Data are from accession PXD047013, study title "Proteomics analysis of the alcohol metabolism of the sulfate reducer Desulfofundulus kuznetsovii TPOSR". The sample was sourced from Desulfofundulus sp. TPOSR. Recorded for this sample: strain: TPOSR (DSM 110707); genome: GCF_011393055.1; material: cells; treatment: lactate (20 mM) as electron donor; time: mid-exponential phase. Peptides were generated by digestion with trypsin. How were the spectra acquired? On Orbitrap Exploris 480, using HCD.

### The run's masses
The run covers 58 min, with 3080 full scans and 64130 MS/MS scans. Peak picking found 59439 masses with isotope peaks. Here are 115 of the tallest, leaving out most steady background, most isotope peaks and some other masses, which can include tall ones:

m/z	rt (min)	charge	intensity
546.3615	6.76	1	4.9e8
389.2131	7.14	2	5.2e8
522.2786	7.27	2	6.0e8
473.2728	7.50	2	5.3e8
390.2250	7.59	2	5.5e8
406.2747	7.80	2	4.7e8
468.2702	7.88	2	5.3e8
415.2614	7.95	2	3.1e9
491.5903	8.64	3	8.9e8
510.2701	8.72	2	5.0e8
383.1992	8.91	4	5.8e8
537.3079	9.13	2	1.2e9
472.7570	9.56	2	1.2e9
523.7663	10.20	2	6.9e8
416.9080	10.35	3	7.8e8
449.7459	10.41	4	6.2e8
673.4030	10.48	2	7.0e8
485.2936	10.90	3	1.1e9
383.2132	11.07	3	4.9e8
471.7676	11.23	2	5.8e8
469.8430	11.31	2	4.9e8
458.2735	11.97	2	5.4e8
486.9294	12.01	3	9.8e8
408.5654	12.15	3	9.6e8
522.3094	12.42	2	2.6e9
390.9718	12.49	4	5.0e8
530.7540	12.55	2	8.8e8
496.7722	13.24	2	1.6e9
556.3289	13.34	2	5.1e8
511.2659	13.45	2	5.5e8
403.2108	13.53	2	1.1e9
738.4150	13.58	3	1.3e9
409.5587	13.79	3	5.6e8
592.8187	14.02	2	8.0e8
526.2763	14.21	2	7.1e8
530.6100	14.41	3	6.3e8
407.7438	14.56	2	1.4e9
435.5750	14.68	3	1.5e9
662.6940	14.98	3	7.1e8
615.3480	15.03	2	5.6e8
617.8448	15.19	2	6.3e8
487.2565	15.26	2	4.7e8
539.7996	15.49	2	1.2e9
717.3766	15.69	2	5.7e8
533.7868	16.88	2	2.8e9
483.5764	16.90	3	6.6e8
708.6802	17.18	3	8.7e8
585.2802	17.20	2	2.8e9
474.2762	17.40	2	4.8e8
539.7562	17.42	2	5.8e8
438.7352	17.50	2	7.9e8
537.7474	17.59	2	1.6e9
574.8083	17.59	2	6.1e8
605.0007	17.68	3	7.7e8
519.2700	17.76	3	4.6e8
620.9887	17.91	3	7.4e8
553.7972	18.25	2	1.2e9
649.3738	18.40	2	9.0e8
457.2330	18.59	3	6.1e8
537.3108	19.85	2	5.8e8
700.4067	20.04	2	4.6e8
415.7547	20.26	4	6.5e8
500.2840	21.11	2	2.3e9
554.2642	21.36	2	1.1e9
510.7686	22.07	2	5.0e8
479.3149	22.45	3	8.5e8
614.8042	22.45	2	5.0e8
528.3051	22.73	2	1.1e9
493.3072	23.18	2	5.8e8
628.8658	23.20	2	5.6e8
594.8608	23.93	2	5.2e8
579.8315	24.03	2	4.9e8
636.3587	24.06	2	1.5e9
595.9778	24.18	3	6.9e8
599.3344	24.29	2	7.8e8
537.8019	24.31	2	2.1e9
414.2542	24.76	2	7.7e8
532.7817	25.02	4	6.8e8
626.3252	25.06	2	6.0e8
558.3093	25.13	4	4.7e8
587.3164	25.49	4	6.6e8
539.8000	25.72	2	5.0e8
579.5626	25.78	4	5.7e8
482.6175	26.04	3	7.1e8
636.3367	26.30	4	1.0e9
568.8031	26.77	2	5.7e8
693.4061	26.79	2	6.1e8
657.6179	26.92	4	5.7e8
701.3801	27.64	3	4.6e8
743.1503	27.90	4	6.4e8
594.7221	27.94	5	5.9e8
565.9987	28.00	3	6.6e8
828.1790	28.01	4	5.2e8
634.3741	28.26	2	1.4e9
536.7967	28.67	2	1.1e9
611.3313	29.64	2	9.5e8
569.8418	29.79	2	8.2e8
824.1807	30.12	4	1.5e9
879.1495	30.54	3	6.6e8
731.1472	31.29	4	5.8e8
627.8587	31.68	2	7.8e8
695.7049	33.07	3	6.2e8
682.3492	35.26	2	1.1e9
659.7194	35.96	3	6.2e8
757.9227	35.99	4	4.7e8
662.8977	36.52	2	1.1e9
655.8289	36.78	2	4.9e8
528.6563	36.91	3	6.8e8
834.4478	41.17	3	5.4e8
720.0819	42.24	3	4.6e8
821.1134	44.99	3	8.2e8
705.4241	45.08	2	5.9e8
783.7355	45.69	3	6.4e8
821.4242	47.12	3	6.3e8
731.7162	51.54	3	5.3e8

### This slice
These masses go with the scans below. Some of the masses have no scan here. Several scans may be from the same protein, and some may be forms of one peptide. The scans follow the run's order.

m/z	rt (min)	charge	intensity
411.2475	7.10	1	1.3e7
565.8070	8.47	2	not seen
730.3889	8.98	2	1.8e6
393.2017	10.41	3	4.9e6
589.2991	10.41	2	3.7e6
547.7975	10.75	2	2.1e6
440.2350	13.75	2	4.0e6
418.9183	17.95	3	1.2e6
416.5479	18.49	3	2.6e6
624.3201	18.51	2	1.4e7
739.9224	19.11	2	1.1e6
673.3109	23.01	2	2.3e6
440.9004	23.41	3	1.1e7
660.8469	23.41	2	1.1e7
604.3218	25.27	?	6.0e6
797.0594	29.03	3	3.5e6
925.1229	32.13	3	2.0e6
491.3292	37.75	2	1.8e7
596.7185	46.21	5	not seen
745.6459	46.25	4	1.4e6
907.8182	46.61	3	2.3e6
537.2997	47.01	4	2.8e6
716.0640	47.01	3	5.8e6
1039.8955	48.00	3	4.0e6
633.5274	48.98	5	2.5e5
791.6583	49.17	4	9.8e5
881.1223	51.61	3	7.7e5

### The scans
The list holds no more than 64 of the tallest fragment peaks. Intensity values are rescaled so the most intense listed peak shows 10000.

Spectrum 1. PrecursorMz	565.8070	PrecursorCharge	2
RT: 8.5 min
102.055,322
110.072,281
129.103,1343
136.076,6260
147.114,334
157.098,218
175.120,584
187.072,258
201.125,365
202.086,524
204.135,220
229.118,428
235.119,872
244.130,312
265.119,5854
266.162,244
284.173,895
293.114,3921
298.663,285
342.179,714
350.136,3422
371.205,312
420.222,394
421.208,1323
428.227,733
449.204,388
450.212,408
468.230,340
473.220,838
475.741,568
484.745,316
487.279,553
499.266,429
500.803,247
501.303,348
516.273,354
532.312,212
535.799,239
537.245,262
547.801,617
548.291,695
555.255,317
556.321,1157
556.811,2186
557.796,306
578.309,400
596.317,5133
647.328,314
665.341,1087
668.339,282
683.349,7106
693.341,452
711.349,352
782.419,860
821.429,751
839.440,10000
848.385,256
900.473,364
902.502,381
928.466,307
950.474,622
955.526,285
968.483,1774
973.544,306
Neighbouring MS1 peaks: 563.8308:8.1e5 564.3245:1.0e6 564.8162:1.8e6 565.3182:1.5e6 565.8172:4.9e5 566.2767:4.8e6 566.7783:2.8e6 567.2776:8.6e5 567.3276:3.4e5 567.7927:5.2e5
Ion assignments: 129.103 is y1-H2O; 229.118 is b2; 902.502 is y8; 201.125 is a2; 516.273 is y9^2; 147.114 is y1; 102.055 is Imm-E; 204.135 is y2; 532.312 is y5
Ranking:
#1 VEEQLAKEGK	90%
Source protein: Valine--tRNA ligase (valS, A0A1M6FKP0, Desulfofundulus thermosubterraneus)
Probable co-eluting peptide: YEGVSPAGSHK, charge 2, m/z 566.28; its peaks: 284.173 is y2; 293.114 is b2; 350.136 is b3; 371.205 is y3; 428.227 is y4; 449.204 is b4; 499.266 is y5; 596.317 is y6; 683.349 is y7; 782.419 is y8; 839.440 is y9; 848.385 is b9; 968.483 is y10

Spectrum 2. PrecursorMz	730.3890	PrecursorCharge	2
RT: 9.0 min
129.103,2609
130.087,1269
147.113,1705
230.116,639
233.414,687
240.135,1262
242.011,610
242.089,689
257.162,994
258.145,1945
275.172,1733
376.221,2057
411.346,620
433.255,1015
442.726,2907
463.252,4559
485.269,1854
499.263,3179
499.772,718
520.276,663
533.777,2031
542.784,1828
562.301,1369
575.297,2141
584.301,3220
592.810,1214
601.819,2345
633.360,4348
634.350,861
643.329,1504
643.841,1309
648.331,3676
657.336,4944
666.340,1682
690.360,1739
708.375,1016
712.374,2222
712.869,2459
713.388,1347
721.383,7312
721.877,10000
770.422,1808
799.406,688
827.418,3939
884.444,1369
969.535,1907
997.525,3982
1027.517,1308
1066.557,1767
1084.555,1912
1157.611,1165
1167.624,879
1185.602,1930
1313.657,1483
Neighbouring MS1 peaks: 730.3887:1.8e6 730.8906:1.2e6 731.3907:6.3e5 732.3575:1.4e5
Ion assignments: 721.877 is p-NH3^2; 721.383 is p-H2O^2; 657.336 is b11^2; 463.252 is y4; 633.360 is y6; 997.525 is b8; 827.418 is b6; 648.331 is b11-H2O^2; 584.301 is b10-H2O^2; 499.263 is b8^2; 442.726 is b7^2; 129.103 is y1-H2O; 376.221 is y3; 533.777 is b9-H2O^2; 258.145 is y2-NH3; 1185.602 is b10; 1084.555 is b9; 969.535 is a8; 542.784 is b9^2; 770.422 is y7; 1066.557 is b9-H2O; 690.360 is b5; 275.172 is y2; 147.113 is y1; 1313.657 is b11; 562.301 is b4; 884.444 is b7; 1027.517 is y9; 130.087 is y1-NH3; 1157.611 is a10; 433.255 is b3; 257.162 is y2-H2O; 230.116 is TQ internal
Ranking:
#1 YLREQHGLSTQK	99%
Source protein: Helix-turn-helix (SAMN02745219_03016, A0A1M6L057, Desulfofundulus thermosubterraneus)

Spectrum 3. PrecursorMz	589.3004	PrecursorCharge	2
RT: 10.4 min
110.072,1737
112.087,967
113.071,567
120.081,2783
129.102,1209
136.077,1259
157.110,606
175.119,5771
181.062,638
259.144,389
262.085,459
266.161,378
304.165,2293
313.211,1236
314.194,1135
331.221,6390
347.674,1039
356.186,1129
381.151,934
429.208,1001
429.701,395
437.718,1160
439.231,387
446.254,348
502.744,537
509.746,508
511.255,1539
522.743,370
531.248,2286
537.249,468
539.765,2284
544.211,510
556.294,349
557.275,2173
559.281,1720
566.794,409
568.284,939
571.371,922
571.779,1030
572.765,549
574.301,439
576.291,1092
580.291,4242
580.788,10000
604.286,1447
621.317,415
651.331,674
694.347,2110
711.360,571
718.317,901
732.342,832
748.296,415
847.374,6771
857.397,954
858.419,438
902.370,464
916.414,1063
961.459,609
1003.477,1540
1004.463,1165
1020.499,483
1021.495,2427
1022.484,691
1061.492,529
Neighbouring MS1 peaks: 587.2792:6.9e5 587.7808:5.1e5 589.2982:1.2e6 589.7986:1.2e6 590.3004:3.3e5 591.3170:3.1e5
Ion assignments: 580.788 is p-NH3^2; 847.374 is b7; 331.221 is y2; 175.119 is y1; 580.291 is p-H2O^2; 120.081 is Imm-F; 1021.495 is y7; 304.165 is b3; 531.248 is y8-NH3^2; 539.765 is y8^2; 557.275 is y4-NH3; 694.347 is y5-NH3; 110.072 is Imm-H; 1003.477 is b8; 511.255 is y7^2; 604.286 is b5; 136.077 is Imm-Y; 313.211 is y2-H2O; 129.102 is a2; 1004.463 is y7-NH3; 437.718 is y6^2; 314.194 is y2-NH3; 356.186 is y5^2; 576.291 is a5; 347.674 is y5-NH3^2; 429.208 is y6-NH3^2; 112.087 is Imm-R-NH3; 857.397 is y6-NH3; 381.151 is HQD internal; 732.342 is b6; 157.110 is y1-H2O; 711.360 is y5; 502.744 is y7-NH3^2; 1061.492 is y8-NH3; 574.301 is y4; 556.294 is y4-H2O; 446.254 is y3
Ranking:
#1 VGFYHQDRR	99%
Source protein: PPC domain-containing protein (SAMN02745219_02516, A0A1M6J5Q3, Desulfofundulus thermosubterraneus)

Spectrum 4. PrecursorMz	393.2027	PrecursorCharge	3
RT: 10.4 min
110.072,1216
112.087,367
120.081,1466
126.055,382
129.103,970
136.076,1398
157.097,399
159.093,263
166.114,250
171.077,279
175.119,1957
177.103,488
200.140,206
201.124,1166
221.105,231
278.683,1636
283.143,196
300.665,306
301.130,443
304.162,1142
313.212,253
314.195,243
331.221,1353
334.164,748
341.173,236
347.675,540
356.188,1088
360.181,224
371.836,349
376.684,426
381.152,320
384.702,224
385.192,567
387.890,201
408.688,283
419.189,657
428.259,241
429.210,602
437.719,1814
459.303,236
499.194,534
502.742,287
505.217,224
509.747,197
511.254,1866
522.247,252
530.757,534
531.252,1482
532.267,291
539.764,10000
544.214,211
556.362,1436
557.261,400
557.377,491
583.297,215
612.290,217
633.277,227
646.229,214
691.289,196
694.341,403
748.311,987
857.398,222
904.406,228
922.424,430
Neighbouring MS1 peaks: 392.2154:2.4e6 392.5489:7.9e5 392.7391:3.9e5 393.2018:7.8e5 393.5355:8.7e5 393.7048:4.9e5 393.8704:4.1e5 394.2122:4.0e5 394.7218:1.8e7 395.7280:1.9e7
Same neutral mass as scan 3, at another charge and at about the same time. The peaks in common include scan 3's b3, y1, y2, y5^2, y6^2, y7^2 and y8^2.
Ion assignments: 539.764 is y8^2; 175.119 is y1; 511.254 is y7^2; 437.719 is y6^2; 531.252 is y8-NH3^2; 120.081 is Imm-F; 136.076 is Imm-Y; 331.221 is y2; 110.072 is Imm-H; 304.162 is b3; 356.188 is y5^2; 129.103 is a2; 347.675 is y5-NH3^2; 530.757 is y8-H2O^2; 301.130 is YH internal; 694.341 is y5-NH3; 157.097 is b2; 112.087 is Imm-R-NH3; 381.152 is HQD internal; 502.742 is y7-NH3^2; 313.212 is y2-H2O; 166.114 is y2^2; 314.195 is y2-NH3; 341.173 is y7^3; 360.181 is y8^3; 505.217 is GFYH internal; 857.398 is y6-NH3; 544.214 is YHQD internal
Ranking:
#1 VGFYHQDRR	99%
Source protein: PPC domain-containing protein (SAMN02745219_02516, A0A1M6J5Q3, Desulfofundulus thermosubterraneus)

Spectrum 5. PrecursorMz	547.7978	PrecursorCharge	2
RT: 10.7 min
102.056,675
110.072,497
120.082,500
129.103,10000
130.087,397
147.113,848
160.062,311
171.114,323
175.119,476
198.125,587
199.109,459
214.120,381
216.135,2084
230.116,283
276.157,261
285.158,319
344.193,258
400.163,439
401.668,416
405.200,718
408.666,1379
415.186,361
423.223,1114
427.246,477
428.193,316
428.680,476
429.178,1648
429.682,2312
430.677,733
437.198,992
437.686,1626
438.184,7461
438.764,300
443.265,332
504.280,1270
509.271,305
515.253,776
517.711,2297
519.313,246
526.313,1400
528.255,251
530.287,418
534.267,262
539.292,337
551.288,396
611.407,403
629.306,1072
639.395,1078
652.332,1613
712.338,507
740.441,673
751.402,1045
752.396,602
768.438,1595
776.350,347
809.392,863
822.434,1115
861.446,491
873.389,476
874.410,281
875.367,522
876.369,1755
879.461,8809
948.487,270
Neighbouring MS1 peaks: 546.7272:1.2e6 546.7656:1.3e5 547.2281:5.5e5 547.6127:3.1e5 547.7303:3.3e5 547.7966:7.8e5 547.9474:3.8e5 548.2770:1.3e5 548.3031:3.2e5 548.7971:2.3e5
Ion assignments: 129.103 is y1-H2O; 879.461 is y8; 216.135 is b2; 652.332 is y5; 504.280 is y9^2; 822.434 is y7; 423.223 is y3; 751.402 is y6; 147.113 is y1; 102.056 is Imm-E; 198.125 is b2-H2O; 120.082 is Imm-F; 861.446 is y8-H2O; 199.109 is b2-NH3; 130.087 is y1-NH3; 551.288 is y4; 539.292 is p-NH3^2; 443.265 is b5; 948.487 is b9; 276.157 is y2; 344.193 is b4
Ranking:
#1 SKGAVTQFEK	99%
Source protein: Helix-turn-helix (SAMN02745219_03016, A0A1M6L057, Desulfofundulus thermosubterraneus)
Probable co-eluting peptide: GRNVVLEPM(+15.99)TSHER, charge 3, m/z 547.61; its peaks: 175.119 is y1; 427.246 is b4; 526.313 is b5; 528.255 is y4; 629.306 is y5; 639.395 is b6; 768.438 is b7; 873.389 is y7

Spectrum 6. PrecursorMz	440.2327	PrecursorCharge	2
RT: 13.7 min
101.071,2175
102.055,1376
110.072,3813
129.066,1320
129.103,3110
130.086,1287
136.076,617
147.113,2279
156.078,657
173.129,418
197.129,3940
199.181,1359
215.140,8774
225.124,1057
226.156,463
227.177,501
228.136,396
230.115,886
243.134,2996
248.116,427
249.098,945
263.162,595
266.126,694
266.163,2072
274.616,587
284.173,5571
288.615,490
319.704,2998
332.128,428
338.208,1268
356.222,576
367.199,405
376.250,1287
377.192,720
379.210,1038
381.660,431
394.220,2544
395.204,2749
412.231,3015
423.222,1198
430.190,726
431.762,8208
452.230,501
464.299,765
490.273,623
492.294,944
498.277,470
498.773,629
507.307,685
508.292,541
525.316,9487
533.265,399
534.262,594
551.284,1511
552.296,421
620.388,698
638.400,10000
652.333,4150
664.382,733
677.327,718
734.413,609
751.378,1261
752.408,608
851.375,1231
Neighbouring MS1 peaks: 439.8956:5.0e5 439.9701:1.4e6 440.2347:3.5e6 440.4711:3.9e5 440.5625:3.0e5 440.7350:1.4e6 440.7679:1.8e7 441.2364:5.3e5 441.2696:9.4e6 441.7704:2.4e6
Relative to scan 5, this peptide measures about 215.13 Da lighter. Recurring here: scan 5's y1, y3, y4 and y5. Moved by the same mass: that scan's b4 to 129.066 (b2 here), b5 to 228.136 (b3 here).
Ion assignments: 652.333 is y5; 129.103 is y1-H2O; 147.113 is y1; 101.071 is a2; 551.284 is y4; 102.055 is Imm-E; 129.066 is b2; 130.086 is y1-NH3; 423.222 is y3; 534.262 is y4-NH3; 367.199 is y6-H2O^2; 228.136 is b3
Ranking:
#1 GAVTQFEK	80%
Source protein: Helix-turn-helix (SAMN02745219_03016, A0A1M6L057, Desulfofundulus thermosubterraneus), if the peptide is right

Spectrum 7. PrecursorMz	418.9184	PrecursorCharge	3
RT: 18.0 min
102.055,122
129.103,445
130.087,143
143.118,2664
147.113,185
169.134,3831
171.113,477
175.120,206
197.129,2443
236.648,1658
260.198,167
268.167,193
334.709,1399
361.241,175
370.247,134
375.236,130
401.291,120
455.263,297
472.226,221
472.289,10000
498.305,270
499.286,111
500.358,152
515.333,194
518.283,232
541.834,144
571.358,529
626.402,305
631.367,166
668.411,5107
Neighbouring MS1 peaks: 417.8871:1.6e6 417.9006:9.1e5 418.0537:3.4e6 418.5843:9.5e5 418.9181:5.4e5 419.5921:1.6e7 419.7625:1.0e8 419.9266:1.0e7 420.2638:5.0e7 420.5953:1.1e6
Ion assignments: 175.120 is y1; 500.358 is y4; 102.055 is Imm-E; 401.291 is y3
Ranking:
#1 RPLGNSEVLLR picked at isotope +1	60%
Source protein: Multimeric flavodoxin WrbA (SAMN02745219_00671, A0A1M6CGB7, Desulfofundulus thermosubterraneus), if the peptide is right

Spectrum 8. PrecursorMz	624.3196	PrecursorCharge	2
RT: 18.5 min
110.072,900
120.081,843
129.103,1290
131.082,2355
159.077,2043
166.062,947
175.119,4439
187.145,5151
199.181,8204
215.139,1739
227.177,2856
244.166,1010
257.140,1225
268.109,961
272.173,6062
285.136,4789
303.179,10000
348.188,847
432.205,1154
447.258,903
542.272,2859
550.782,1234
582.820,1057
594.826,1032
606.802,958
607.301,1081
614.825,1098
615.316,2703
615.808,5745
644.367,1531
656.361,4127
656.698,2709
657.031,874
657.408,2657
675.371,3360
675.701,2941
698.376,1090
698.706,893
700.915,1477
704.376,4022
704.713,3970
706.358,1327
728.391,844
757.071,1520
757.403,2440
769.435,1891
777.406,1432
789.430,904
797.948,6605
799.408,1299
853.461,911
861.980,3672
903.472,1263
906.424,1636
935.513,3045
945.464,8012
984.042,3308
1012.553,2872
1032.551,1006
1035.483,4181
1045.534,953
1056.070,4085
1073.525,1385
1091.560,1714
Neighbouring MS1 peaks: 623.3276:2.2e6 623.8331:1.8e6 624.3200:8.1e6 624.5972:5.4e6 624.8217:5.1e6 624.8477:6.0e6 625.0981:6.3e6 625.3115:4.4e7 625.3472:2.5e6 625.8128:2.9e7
Ion assignments: 303.179 is y3; 945.464 is b7; 615.808 is p-NH3^2; 285.136 is b2; 175.119 is y1; 542.272 is y9-NH3^2; 615.316 is p-H2O^2; 1073.525 is b9; 799.408 is y7-NH3; 550.782 is y9^2; 257.140 is a2; 432.205 is b3; 110.072 is Imm-H; 120.081 is Imm-F
Ranking:
#1 FHFERLDGAR	99%
Source protein: Valine--tRNA ligase (valS, A0A1M6FKP0, Desulfofundulus thermosubterraneus)
Probable co-eluting peptide: TLEEAMQVSNK, charge 2, m/z 625.31; its peaks: 215.139 is b2; 348.188 is y3; 447.258 is y4; 706.358 is y6; 1035.483 is y9

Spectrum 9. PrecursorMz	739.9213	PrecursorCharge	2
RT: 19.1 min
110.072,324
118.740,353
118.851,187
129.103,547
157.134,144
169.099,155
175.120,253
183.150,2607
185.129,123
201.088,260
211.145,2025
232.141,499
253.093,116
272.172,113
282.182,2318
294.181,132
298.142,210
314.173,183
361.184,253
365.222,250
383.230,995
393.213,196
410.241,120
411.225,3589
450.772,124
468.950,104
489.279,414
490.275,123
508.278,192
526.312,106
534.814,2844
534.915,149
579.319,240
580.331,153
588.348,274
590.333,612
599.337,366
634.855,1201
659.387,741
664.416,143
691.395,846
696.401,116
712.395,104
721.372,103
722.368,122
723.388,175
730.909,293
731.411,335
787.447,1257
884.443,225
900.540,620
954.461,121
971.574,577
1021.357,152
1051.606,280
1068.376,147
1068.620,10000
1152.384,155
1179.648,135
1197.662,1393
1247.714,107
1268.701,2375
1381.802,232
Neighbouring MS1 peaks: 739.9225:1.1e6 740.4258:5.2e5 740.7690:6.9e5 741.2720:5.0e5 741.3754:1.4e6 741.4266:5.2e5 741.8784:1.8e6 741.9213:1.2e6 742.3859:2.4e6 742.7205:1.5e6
Ion assignments: 1068.620 is y10; 411.225 is b4; 534.814 is y10^2; 183.150 is a2; 1268.701 is y12; 282.182 is b3; 211.145 is b2; 1197.662 is y11; 787.447 is y7; 634.855 is y12^2; 383.230 is a4; 691.395 is y13^2; 659.387 is y6; 590.333 is y11-H2O^2; 971.574 is y9; 232.141 is y2; 489.279 is y4; 599.337 is y11^2; 731.411 is p-NH3^2; 588.348 is y5; 201.088 is AE internal; 361.184 is y3; 175.120 is y1; 579.319 is b6; 298.142 is AEP internal; 393.213 is b4-H2O; 508.278 is b5; 314.173 is LAE internal; 169.099 is PA internal; 157.134 is LA-CO internal; 1179.648 is y11-H2O; 450.772 is y8^2; 185.129 is LA internal; 410.241 is PAIQ internal; 1247.714 is b12
Ranking:
#1 PLAEPAIQAVKEGR	99%
Source protein: Valine--tRNA ligase (valS, A0A1M6FKP0, Desulfofundulus thermosubterraneus)

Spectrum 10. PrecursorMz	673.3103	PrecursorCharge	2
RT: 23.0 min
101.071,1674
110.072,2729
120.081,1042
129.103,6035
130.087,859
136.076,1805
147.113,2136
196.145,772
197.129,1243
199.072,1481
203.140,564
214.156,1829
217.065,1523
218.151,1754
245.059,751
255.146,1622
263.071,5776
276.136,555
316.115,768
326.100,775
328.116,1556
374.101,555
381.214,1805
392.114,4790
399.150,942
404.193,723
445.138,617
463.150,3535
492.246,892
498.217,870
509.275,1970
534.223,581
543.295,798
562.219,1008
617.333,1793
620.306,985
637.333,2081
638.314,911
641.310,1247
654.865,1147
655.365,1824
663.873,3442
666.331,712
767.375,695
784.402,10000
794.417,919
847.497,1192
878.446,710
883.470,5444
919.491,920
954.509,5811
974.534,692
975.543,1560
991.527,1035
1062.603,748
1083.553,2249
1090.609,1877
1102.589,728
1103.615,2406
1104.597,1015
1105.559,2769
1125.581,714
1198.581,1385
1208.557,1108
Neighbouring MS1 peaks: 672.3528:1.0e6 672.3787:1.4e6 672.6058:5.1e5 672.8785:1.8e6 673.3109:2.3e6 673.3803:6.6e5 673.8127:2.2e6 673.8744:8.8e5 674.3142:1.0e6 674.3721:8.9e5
Ion assignments: 784.402 is y6; 129.103 is y1-H2O; 954.509 is y8; 263.071 is b2; 883.470 is y7; 392.114 is b3; 463.150 is b4; 1083.553 is y9; 147.113 is y1; 637.333 is y5; 509.275 is y4; 136.076 is Imm-Y; 381.214 is y3; 218.151 is y2; 101.071 is Imm-Q; 328.116 is b3-CH4SO; 199.072 is b2-CH4SO; 1198.581 is y10; 641.310 is p-CH4SO^2; 120.081 is Imm-F; 562.219 is b5; 620.306 is y5-NH3; 399.150 is b4-CH4SO; 492.246 is y4-NH3; 130.087 is y1-NH3; 316.115 is DEA internal; 245.059 is b2-H2O; 404.193 is FQQ internal; 767.375 is y6-NH3; 445.138 is b4-H2O; 534.223 is a5; 374.101 is b3-H2O; 276.136 is FQ internal
Ranking:
#1 M(+15.99)DEAVFQQYAK	99%
Source protein: Polymerase beta nucleotidyltransferase domain-containing protein (SAMN02745219_00738, A0A1M6CSD9, Desulfofundulus thermosubterraneus)

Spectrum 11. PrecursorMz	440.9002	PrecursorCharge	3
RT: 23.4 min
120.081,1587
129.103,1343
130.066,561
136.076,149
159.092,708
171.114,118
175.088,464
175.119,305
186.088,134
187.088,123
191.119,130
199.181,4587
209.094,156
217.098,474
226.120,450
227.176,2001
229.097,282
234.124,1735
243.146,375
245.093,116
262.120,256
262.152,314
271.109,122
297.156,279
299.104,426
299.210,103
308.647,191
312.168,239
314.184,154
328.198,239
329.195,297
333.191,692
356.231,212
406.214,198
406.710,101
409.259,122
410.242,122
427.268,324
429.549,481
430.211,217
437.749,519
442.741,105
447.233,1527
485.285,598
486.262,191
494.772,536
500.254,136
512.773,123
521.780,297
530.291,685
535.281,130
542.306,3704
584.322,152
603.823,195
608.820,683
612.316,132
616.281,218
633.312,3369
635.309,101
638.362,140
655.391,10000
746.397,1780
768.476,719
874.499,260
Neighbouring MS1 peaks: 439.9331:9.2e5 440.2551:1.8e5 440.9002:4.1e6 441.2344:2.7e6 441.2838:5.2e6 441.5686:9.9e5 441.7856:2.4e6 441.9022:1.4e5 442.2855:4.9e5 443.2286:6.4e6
Ion assignments: 633.312 is y5; 746.397 is y6; 234.124 is a2; 120.081 is Imm-F; 447.233 is y4; 159.092 is Imm-W; 333.191 is y3; 530.291 is y9^2; 494.772 is y8^2; 437.749 is y7^2; 427.268 is ANKI internal; 262.152 is y2; 175.119 is y1; 521.780 is y9-NH3^2; 874.499 is y7; 262.120 is b2; 616.281 is y5-NH3; 430.211 is y4-NH3; 356.231 is NKI internal; 603.823 is y10^2; 308.647 is y5-NH3^2; 486.262 is y8-NH3^2; 314.184 is ANK internal; 245.093 is b2-NH3
Ranking:
#1 NFANKIWNASR	99%
Source protein: Valine--tRNA ligase (valS, A0A1M6FKP0, Desulfofundulus thermosubterraneus)

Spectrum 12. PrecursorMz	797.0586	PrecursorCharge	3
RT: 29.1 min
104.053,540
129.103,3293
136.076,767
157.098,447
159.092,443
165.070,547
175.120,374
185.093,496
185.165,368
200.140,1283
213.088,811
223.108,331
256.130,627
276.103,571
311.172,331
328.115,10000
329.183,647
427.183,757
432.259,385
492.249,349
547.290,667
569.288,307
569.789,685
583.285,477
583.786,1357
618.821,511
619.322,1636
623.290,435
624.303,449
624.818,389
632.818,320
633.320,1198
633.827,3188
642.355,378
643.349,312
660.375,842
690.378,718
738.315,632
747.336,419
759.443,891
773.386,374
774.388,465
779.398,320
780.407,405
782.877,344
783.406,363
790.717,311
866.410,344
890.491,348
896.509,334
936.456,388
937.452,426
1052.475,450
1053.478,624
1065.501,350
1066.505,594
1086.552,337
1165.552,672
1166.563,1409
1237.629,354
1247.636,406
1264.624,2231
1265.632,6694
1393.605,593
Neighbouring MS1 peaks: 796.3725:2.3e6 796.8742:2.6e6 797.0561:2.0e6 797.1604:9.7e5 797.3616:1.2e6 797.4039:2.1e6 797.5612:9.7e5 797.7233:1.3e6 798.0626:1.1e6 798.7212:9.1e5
Ion assignments: 129.103 is y1-H2O; 633.827 is y13^2; 200.140 is y2-H2O; 759.443 is y8; 136.076 is Imm-Y; 690.378 is y14^2; 329.183 is y3-NH3; 276.103 is b2; 104.053 is Imm-M; 774.388 is y15-H2O^2; 159.092 is Imm-W; 624.818 is y13-H2O^2; 936.456 is b17^2; 783.406 is y15^2; 890.491 is y17^2; 896.509 is y9
Ranking:
#1 M(+15.99)QGYNTLWLPGTDHAGIATQAK	90%
Source protein: Valine--tRNA ligase (valS, A0A1M6FKP0, Desulfofundulus thermosubterraneus)

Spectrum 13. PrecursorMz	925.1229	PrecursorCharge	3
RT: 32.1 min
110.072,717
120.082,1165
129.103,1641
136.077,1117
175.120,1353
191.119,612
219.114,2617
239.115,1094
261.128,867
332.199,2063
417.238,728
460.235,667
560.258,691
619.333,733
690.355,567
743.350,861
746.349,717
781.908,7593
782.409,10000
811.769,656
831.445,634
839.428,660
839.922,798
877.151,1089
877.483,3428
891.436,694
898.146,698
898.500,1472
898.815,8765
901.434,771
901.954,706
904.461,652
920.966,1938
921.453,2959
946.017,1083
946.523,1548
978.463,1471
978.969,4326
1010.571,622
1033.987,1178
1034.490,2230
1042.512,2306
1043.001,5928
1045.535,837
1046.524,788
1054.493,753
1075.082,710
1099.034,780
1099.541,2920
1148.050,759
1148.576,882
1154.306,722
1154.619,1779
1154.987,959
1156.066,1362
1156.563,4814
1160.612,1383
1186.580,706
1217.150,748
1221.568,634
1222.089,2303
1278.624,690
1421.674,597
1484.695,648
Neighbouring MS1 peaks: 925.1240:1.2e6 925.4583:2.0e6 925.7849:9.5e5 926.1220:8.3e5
Ion assignments: no ion series assigned
Ranking: unknown

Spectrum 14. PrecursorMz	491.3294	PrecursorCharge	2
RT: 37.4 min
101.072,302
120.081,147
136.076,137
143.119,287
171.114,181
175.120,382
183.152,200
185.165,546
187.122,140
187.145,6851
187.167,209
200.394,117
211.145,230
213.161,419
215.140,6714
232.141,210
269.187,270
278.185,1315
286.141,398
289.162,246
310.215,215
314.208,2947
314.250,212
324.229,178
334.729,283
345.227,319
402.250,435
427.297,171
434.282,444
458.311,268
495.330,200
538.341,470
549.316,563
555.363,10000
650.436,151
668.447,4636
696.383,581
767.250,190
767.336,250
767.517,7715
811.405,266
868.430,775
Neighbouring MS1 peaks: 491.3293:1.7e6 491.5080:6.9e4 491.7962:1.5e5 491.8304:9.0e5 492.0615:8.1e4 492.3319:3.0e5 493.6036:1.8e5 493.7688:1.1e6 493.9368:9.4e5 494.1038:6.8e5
Ion assignments: 555.363 is y5; 767.517 is y7; 187.145 is a2; 215.140 is b2; 668.447 is y6; 314.208 is b3; 278.185 is y5^2; 185.165 is LV-CO internal; 538.341 is y5-NH3; 213.161 is LV internal; 175.120 is y1; 345.227 is y3; 143.119 is LG-CO internal; 334.729 is y6^2; 458.311 is y4; 211.145 is LP internal; 310.215 is VLP internal; 232.141 is y2; 183.152 is LP-CO internal; 171.114 is LG internal; 324.229 is LPL internal; 427.297 is b4
Ranking:
#1 TLVLPLLGR	99%
Source protein: Valine--tRNA ligase (valS, A0A1M6FKP0, Desulfofundulus thermosubterraneus)

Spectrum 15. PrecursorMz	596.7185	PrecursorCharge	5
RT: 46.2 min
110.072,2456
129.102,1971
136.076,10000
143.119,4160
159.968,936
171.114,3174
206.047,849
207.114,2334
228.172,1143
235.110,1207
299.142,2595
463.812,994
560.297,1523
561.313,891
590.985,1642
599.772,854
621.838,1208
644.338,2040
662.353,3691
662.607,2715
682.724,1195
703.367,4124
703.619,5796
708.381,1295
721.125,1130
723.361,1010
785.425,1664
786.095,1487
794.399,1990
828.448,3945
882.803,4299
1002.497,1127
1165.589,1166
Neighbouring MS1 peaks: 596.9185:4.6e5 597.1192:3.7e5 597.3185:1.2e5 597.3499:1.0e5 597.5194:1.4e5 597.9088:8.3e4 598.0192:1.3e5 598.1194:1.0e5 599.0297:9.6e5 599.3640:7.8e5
Ion assignments: 136.076 is Imm-Y; 882.803 is y22^3; 143.119 is a2; 828.448 is y21^3; 171.114 is b2; 110.072 is Imm-H; 207.114 is AY-CO internal; 644.338 is y11^2; 794.399 is y6; 560.297 is y4; 708.381 is y12^2; 235.110 is AY internal; 228.172 is VK internal; 1002.497 is y8; 723.361 is y5
Ranking:
#1 VAYYEDQLRDLVVKTLAAHAYWQAR	90%
Source protein: Methionine synthase II (Cobalamin-independent) (SAMN02745219_00626, A0A1M6CC59, Desulfofundulus thermosubterraneus)

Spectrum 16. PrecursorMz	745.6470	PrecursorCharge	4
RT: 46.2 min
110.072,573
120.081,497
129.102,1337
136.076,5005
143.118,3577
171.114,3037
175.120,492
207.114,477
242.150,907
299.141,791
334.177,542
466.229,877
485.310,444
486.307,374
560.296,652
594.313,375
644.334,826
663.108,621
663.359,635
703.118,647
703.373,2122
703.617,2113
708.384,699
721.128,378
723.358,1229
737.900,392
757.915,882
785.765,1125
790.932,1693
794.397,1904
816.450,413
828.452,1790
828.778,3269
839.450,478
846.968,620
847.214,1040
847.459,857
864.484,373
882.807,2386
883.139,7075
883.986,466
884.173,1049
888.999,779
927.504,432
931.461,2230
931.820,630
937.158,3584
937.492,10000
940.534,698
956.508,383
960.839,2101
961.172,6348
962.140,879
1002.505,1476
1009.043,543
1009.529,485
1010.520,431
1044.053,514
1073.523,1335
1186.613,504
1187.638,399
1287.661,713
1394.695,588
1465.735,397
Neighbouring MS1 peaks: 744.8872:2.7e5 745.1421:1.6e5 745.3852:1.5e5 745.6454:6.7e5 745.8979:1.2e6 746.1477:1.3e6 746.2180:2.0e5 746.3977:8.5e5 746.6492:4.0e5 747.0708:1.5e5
Same neutral mass as scan 15, in a different charge state and at about the same time. Recurring here: that scan's y4, y5, y6, y8, y11^2, y12^2, y21^3 and y22^3.
Ion assignments: 937.492 is y23^3+i; 883.139 is y22^3+i; 961.172 is y24^3+i; 136.076 is Imm-Y; 937.158 is y23^3; 143.118 is a2; 171.114 is b2; 882.807 is y22^3; 931.461 is y7; 960.839 is y24^3; 794.397 is y6; 828.452 is y21^3; 1002.505 is y8; 1073.523 is y9; 723.358 is y5; 242.150 is QL internal; 757.915 is y13^2; 466.229 is y7^2; 644.334 is y11^2; 1287.661 is y11; 708.384 is y12^2; 560.296 is y4; 703.118 is y23^4; 846.968 is b14^2; 1394.695 is b24-NH3^2; 110.072 is Imm-H; 334.177 is b3; 1186.613 is y10; 175.120 is y1; 1465.735 is b12
Ranking:
#1 VAYYEDQLRDLVVKTLAAHAYWQAR	99%
Source protein: Methionine synthase II (Cobalamin-independent) (SAMN02745219_00626, A0A1M6CC59, Desulfofundulus thermosubterraneus)

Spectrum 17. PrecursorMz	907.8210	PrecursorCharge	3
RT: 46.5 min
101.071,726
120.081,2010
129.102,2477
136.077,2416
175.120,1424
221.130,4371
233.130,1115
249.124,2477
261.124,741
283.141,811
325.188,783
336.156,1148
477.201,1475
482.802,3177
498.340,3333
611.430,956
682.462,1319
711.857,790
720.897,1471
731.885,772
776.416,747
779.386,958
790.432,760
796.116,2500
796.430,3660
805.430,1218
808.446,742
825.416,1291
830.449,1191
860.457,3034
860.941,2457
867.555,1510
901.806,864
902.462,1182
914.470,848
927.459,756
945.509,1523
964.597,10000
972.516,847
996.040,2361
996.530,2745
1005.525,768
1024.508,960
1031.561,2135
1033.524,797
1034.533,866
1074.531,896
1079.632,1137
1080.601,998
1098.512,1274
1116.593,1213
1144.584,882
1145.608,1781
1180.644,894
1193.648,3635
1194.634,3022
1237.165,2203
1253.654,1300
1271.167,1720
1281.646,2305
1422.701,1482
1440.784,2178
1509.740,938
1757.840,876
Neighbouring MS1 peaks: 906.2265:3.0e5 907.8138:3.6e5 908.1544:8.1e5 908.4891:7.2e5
Ion assignments: no ion series assigned
Ranking: not identified

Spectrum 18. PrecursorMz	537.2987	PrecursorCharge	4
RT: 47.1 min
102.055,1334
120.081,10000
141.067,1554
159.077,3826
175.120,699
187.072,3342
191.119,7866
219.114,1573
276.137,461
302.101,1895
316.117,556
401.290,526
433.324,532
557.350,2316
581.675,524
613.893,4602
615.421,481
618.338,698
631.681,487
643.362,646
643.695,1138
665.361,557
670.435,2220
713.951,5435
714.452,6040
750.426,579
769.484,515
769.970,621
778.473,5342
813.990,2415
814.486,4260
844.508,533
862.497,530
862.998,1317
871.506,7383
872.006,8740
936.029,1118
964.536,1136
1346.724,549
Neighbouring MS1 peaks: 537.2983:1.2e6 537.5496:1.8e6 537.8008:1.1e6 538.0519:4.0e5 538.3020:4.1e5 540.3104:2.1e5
Ion assignments: 120.081 is Imm-F; 872.006 is y14^2+i; 191.119 is a2; 871.506 is y14^2; 714.452 is y11^2+i; 713.951 is y11^2; 778.473 is y12^2; 613.893 is y9^2; 814.486 is y13^2+i; 159.077 is GE-CO internal; 187.072 is GE internal; 813.990 is y13^2; 557.350 is y8^2; 670.435 is y10^2; 302.101 is GED internal; 219.114 is b2; 102.055 is Imm-E; 862.998 is y14-NH3^2; 643.695 is y16^3+i; 964.536 is y16^2; 936.029 is y15^2; 175.120 is y1; 643.362 is y16^3; 316.117 is EDA internal; 844.508 is y6; 862.497 is y14-H2O^2; 401.290 is y3; 276.137 is b3
Ranking:
#1 AFGEDAESLLLRWKELIR	99%
Source protein: Methionine synthase II (Cobalamin-independent) (SAMN02745219_00626, A0A1M6CC59, Desulfofundulus thermosubterraneus)

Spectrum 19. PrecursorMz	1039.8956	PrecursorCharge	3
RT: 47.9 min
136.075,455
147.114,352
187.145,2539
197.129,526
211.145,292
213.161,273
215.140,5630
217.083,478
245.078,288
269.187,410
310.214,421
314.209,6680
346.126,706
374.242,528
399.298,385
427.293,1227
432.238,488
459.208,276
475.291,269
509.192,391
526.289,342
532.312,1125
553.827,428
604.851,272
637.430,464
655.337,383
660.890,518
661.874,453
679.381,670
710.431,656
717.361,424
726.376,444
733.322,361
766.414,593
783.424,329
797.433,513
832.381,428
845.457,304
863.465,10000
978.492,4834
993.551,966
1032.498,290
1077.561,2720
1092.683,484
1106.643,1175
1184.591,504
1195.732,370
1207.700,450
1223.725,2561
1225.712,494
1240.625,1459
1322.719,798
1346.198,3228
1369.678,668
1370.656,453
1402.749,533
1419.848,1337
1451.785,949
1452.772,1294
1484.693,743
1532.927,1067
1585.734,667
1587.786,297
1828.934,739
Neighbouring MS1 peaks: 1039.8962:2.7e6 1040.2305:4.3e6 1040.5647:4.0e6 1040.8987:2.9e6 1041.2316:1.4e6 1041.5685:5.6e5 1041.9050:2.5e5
Ion assignments: 863.465 is y9; 314.209 is b3; 215.140 is b2; 978.492 is y10; 1346.198 is y25^2; 1077.561 is y11; 187.145 is a2; 1240.625 is y12; 427.293 is b4; 532.312 is y6; 679.381 is y7; 1369.678 is y13; 766.414 is y8; 1402.749 is y26^2; 374.242 is y4; 197.129 is b2-H2O; 1184.591 is y22^2; 432.238 is y9^2; 1092.683 is b10; 637.430 is b6; 136.075 is Imm-Y; 310.214 is VLP internal; 399.298 is a4; 147.114 is y1; 845.457 is y9-H2O; 211.145 is LP internal; 213.161 is LV internal; 475.291 is y5
Ranking:
#1 TLVLPLLGREM(+15.99)PVIAD(+14.02)EYVDPSFGTGAVK	40%
#2 TLVLPLLGR(+14.02)EM(+15.99)PVIADEYVDPSFGTGAVK	15%
#3 TLVLPLLGRE(+14.02)M(+15.99)PVIADEYVDPSFGTGAVK	15%
Localization is not certain.
Source protein: Valine--tRNA ligase (valS, A0A1M6FKP0, Desulfofundulus thermosubterraneus), if the peptide is right

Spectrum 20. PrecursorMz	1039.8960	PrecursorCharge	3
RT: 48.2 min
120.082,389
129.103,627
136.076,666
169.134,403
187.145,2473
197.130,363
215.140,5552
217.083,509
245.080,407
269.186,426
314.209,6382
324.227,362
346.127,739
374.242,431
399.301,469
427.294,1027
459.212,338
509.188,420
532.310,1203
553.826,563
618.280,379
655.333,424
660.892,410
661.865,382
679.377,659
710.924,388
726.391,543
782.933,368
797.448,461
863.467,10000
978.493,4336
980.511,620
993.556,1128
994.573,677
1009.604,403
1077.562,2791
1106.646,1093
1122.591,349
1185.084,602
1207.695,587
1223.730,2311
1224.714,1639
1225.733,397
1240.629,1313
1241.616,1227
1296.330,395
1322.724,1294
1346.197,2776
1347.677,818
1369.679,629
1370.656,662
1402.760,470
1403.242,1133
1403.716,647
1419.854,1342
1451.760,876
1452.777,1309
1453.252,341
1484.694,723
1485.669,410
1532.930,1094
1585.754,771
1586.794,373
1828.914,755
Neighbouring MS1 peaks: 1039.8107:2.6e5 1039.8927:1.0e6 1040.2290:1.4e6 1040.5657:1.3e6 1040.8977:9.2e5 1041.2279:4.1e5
Ion assignments: no ion series assigned
Ranking: not identified

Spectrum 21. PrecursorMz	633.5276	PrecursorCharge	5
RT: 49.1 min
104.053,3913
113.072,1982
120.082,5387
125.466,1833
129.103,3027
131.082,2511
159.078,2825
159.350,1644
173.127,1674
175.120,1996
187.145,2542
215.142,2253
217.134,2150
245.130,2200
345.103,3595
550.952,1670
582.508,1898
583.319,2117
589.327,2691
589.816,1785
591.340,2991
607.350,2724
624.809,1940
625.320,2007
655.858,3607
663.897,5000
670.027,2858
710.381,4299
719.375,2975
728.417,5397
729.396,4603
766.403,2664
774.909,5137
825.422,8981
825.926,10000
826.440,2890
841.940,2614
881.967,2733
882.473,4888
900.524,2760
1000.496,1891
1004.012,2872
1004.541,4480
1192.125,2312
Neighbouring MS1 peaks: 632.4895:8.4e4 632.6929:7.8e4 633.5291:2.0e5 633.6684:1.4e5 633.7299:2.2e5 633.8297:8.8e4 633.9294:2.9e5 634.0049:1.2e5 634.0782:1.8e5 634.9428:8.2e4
Ion assignments: 825.926 is y13^2+i; 825.422 is y13^2; 120.082 is Imm-F; 774.909 is y12^2; 882.473 is y14^2+i; 710.381 is y11^2; 104.053 is Imm-M; 1004.012 is y16^2; 159.078 is b2; 881.967 is y14^2; 589.327 is y9^2; 766.403 is y12-NH3^2; 131.082 is a2; 175.120 is y1
Ranking:
#1 GTMELLHPFMPFITEEIWQRLPHQGR	90%
Source protein: Valine--tRNA ligase (valS, A0A1M6FKP0, Desulfofundulus thermosubterraneus)

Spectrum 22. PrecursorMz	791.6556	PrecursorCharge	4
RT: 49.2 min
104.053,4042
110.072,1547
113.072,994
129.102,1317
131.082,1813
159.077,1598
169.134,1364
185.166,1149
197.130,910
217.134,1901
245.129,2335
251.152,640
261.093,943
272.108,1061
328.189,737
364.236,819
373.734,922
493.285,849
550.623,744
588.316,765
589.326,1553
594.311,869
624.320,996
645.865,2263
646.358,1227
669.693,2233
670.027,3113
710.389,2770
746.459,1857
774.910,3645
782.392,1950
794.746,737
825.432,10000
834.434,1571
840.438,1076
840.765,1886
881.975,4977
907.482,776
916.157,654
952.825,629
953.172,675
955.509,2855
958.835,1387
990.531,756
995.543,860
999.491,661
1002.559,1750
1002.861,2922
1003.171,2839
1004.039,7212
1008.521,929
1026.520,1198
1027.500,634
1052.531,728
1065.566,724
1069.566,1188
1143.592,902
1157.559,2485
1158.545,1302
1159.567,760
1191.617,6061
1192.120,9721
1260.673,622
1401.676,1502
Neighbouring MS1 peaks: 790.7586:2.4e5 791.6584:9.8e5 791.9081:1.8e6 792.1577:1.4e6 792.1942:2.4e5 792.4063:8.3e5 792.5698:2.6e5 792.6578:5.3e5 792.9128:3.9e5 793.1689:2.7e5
Same neutral mass as scan 21, at another charge and at about the same time. Shared peaks include that scan's b2, y9^2, y11^2, y12^2, y13^2 and y14^2.
Ion assignments: 825.432 is y13^2; 1192.120 is y19^2+i; 1004.039 is y16^2; 1191.617 is y19^2; 881.975 is y14^2; 104.053 is Imm-M; 774.910 is y12^2; 670.027 is y16^3+i; 955.509 is y15^2; 710.389 is y11^2; 1157.559 is b10; 245.129 is PF internal; 645.865 is y10^2; 669.693 is y16^3; 782.392 is b7; 217.134 is PF-CO internal; 840.765 is y20^3+i; 131.082 is a2; 159.077 is b2; 589.326 is y9^2; 110.072 is Imm-H; 1401.676 is b12; 958.835 is y23^3; 1026.520 is b9; 1069.566 is y17^2; 840.438 is y20^3; 272.108 is b3-H2O; 261.093 is ME internal; 594.311 is y5; 364.236 is LLH internal; 588.316 is y14^3; 550.623 is y13^3; 794.746 is y19^3; 251.152 is LH internal
Ranking:
#1 GTMELLHPFMPFITEEIWQRLPHQGR	99%
Source protein: Valine--tRNA ligase (valS, A0A1M6FKP0, Desulfofundulus thermosubterraneus)

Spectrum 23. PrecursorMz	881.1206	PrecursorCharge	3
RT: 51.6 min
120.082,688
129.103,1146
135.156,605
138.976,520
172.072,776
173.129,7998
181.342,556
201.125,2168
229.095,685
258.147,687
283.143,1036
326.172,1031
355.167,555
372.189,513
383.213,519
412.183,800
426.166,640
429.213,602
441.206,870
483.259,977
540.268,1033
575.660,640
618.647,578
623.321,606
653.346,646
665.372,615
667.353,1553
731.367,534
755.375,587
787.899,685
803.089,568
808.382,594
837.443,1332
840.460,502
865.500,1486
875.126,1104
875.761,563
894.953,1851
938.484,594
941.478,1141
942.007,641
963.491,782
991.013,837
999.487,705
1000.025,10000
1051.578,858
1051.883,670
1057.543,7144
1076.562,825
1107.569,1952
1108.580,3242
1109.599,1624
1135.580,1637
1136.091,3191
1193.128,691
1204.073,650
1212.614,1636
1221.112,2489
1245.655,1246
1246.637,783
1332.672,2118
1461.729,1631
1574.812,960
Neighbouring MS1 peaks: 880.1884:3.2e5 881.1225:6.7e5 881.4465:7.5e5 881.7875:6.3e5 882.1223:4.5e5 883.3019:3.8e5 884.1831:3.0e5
Ion assignments: 1000.025 is y18^2; 173.129 is a2; 1057.543 is y19^2; 1108.580 is y10; 1136.091 is y21^2+i; 1221.112 is y23^2; 201.125 is b2; 1332.672 is y12; 894.953 is y16^2; 1135.580 is y21^2; 1212.614 is y23-NH3^2; 1461.729 is y13; 865.500 is y7; 837.443 is y15^2; 1245.655 is y11; 875.126 is p-H2O^3; 326.172 is DPI internal; 1574.812 is y14; 1051.578 is y9; 991.013 is y18-H2O^2; 412.183 is b5-NH3; 963.491 is y8-NH3; 172.072 is GN internal; 120.082 is Imm-F; 258.147 is b3; 229.095 is GNG internal; 787.899 is y14^2; 665.372 is y5; 623.321 is y11^2; 429.213 is b5; 355.167 is b4-NH3; 731.367 is y13^2; 372.189 is b4
Ranking:
#1 SLGNGVDPIDVIESHGADSLRFMLV	99%
Source protein: Valine--tRNA ligase (valS, A0A1M6FKP0, Desulfofundulus thermosubterraneus)

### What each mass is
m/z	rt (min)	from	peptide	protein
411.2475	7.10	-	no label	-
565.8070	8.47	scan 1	VEEQLAKEGK	valS
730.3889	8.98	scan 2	YLREQHGLSTQK	Helix-turn-helix (A0A1M6L057)
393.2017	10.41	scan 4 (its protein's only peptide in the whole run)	VGFYHQDRR	PPC domain-containing protein (A0A1M6J5Q3) (rests on one peptide)
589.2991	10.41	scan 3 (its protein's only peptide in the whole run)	VGFYHQDRR	PPC domain-containing protein (A0A1M6J5Q3) (rests on one peptide)
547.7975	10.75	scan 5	SKGAVTQFEK	Helix-turn-helix (A0A1M6L057)
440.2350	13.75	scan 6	GAVTQFEK (uncertain)	Helix-turn-helix (A0A1M6L057), if the peptide is right
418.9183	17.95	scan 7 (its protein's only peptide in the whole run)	RPLGNSEVLLR picked at isotope +1 (uncertain)	Multimeric flavodoxin WrbA (A0A1M6CGB7), if the peptide is right (rests on one peptide)
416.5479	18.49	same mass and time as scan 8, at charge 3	FHFERLDGAR	valS
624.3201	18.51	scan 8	FHFERLDGAR	valS
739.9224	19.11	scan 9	PLAEPAIQAVKEGR	valS
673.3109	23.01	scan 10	M(+15.99)DEAVFQQYAK	Polymerase beta nucleotidyltransferase domain-containing protein (A0A1M6CSD9)
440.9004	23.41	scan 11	NFANKIWNASR	valS
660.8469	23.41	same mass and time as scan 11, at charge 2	NFANKIWNASR	valS
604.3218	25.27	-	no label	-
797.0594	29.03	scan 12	M(+15.99)QGYNTLWLPGTDHAGIATQAK	valS
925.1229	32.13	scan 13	no label	-
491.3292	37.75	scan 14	TLVLPLLGR	valS
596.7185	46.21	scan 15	VAYYEDQLRDLVVKTLAAHAYWQAR	Methionine synthase II (Cobalamin-independent) (A0A1M6CC59)
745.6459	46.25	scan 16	VAYYEDQLRDLVVKTLAAHAYWQAR	Methionine synthase II (Cobalamin-independent) (A0A1M6CC59)
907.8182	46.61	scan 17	no label	-
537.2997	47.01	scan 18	AFGEDAESLLLRWKELIR	Methionine synthase II (Cobalamin-independent) (A0A1M6CC59)
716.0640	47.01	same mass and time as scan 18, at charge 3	AFGEDAESLLLRWKELIR	Methionine synthase II (Cobalamin-independent) (A0A1M6CC59)
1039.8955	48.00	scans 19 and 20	TLVLPLLGREM(+15.99)PVIAD(+14.02)EYVDPSFGTGAVK (only a guess)	valS, if the peptide is right
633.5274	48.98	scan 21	GTMELLHPFMPFITEEIWQRLPHQGR	valS
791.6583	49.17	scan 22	GTMELLHPFMPFITEEIWQRLPHQGR	valS
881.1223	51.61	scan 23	SLGNGVDPIDVIESHGADSLRFMLV	valS

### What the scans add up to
- Scans 1, 8, 9, 11, 12, 14, 21, 22 and 23: 8 peptides of Valine--tRNA ligase (valS, A0A1M6FKP0, Desulfofundulus thermosubterraneus). These scans cover residues 72-103, 246-254, 367-380, 529-553, 564-584 and 680-705 of its 881 residues. Scan 19 may belong here too.
- Scans 2 and 5: 2 peptides of Helix-turn-helix (SAMN02745219_03016, A0A1M6L057, Desulfofundulus thermosubterraneus). These scans cover residues 13-24 and 33-42 of its 76 residues. Scan 6 may belong here too.
- Scans 15, 16 and 18: 2 peptides of Methionine synthase II (Cobalamin-independent) (SAMN02745219_00626, A0A1M6CC59, Desulfofundulus thermosubterraneus). These scans cover residues 152-176 and 288-305 of its 356 residues.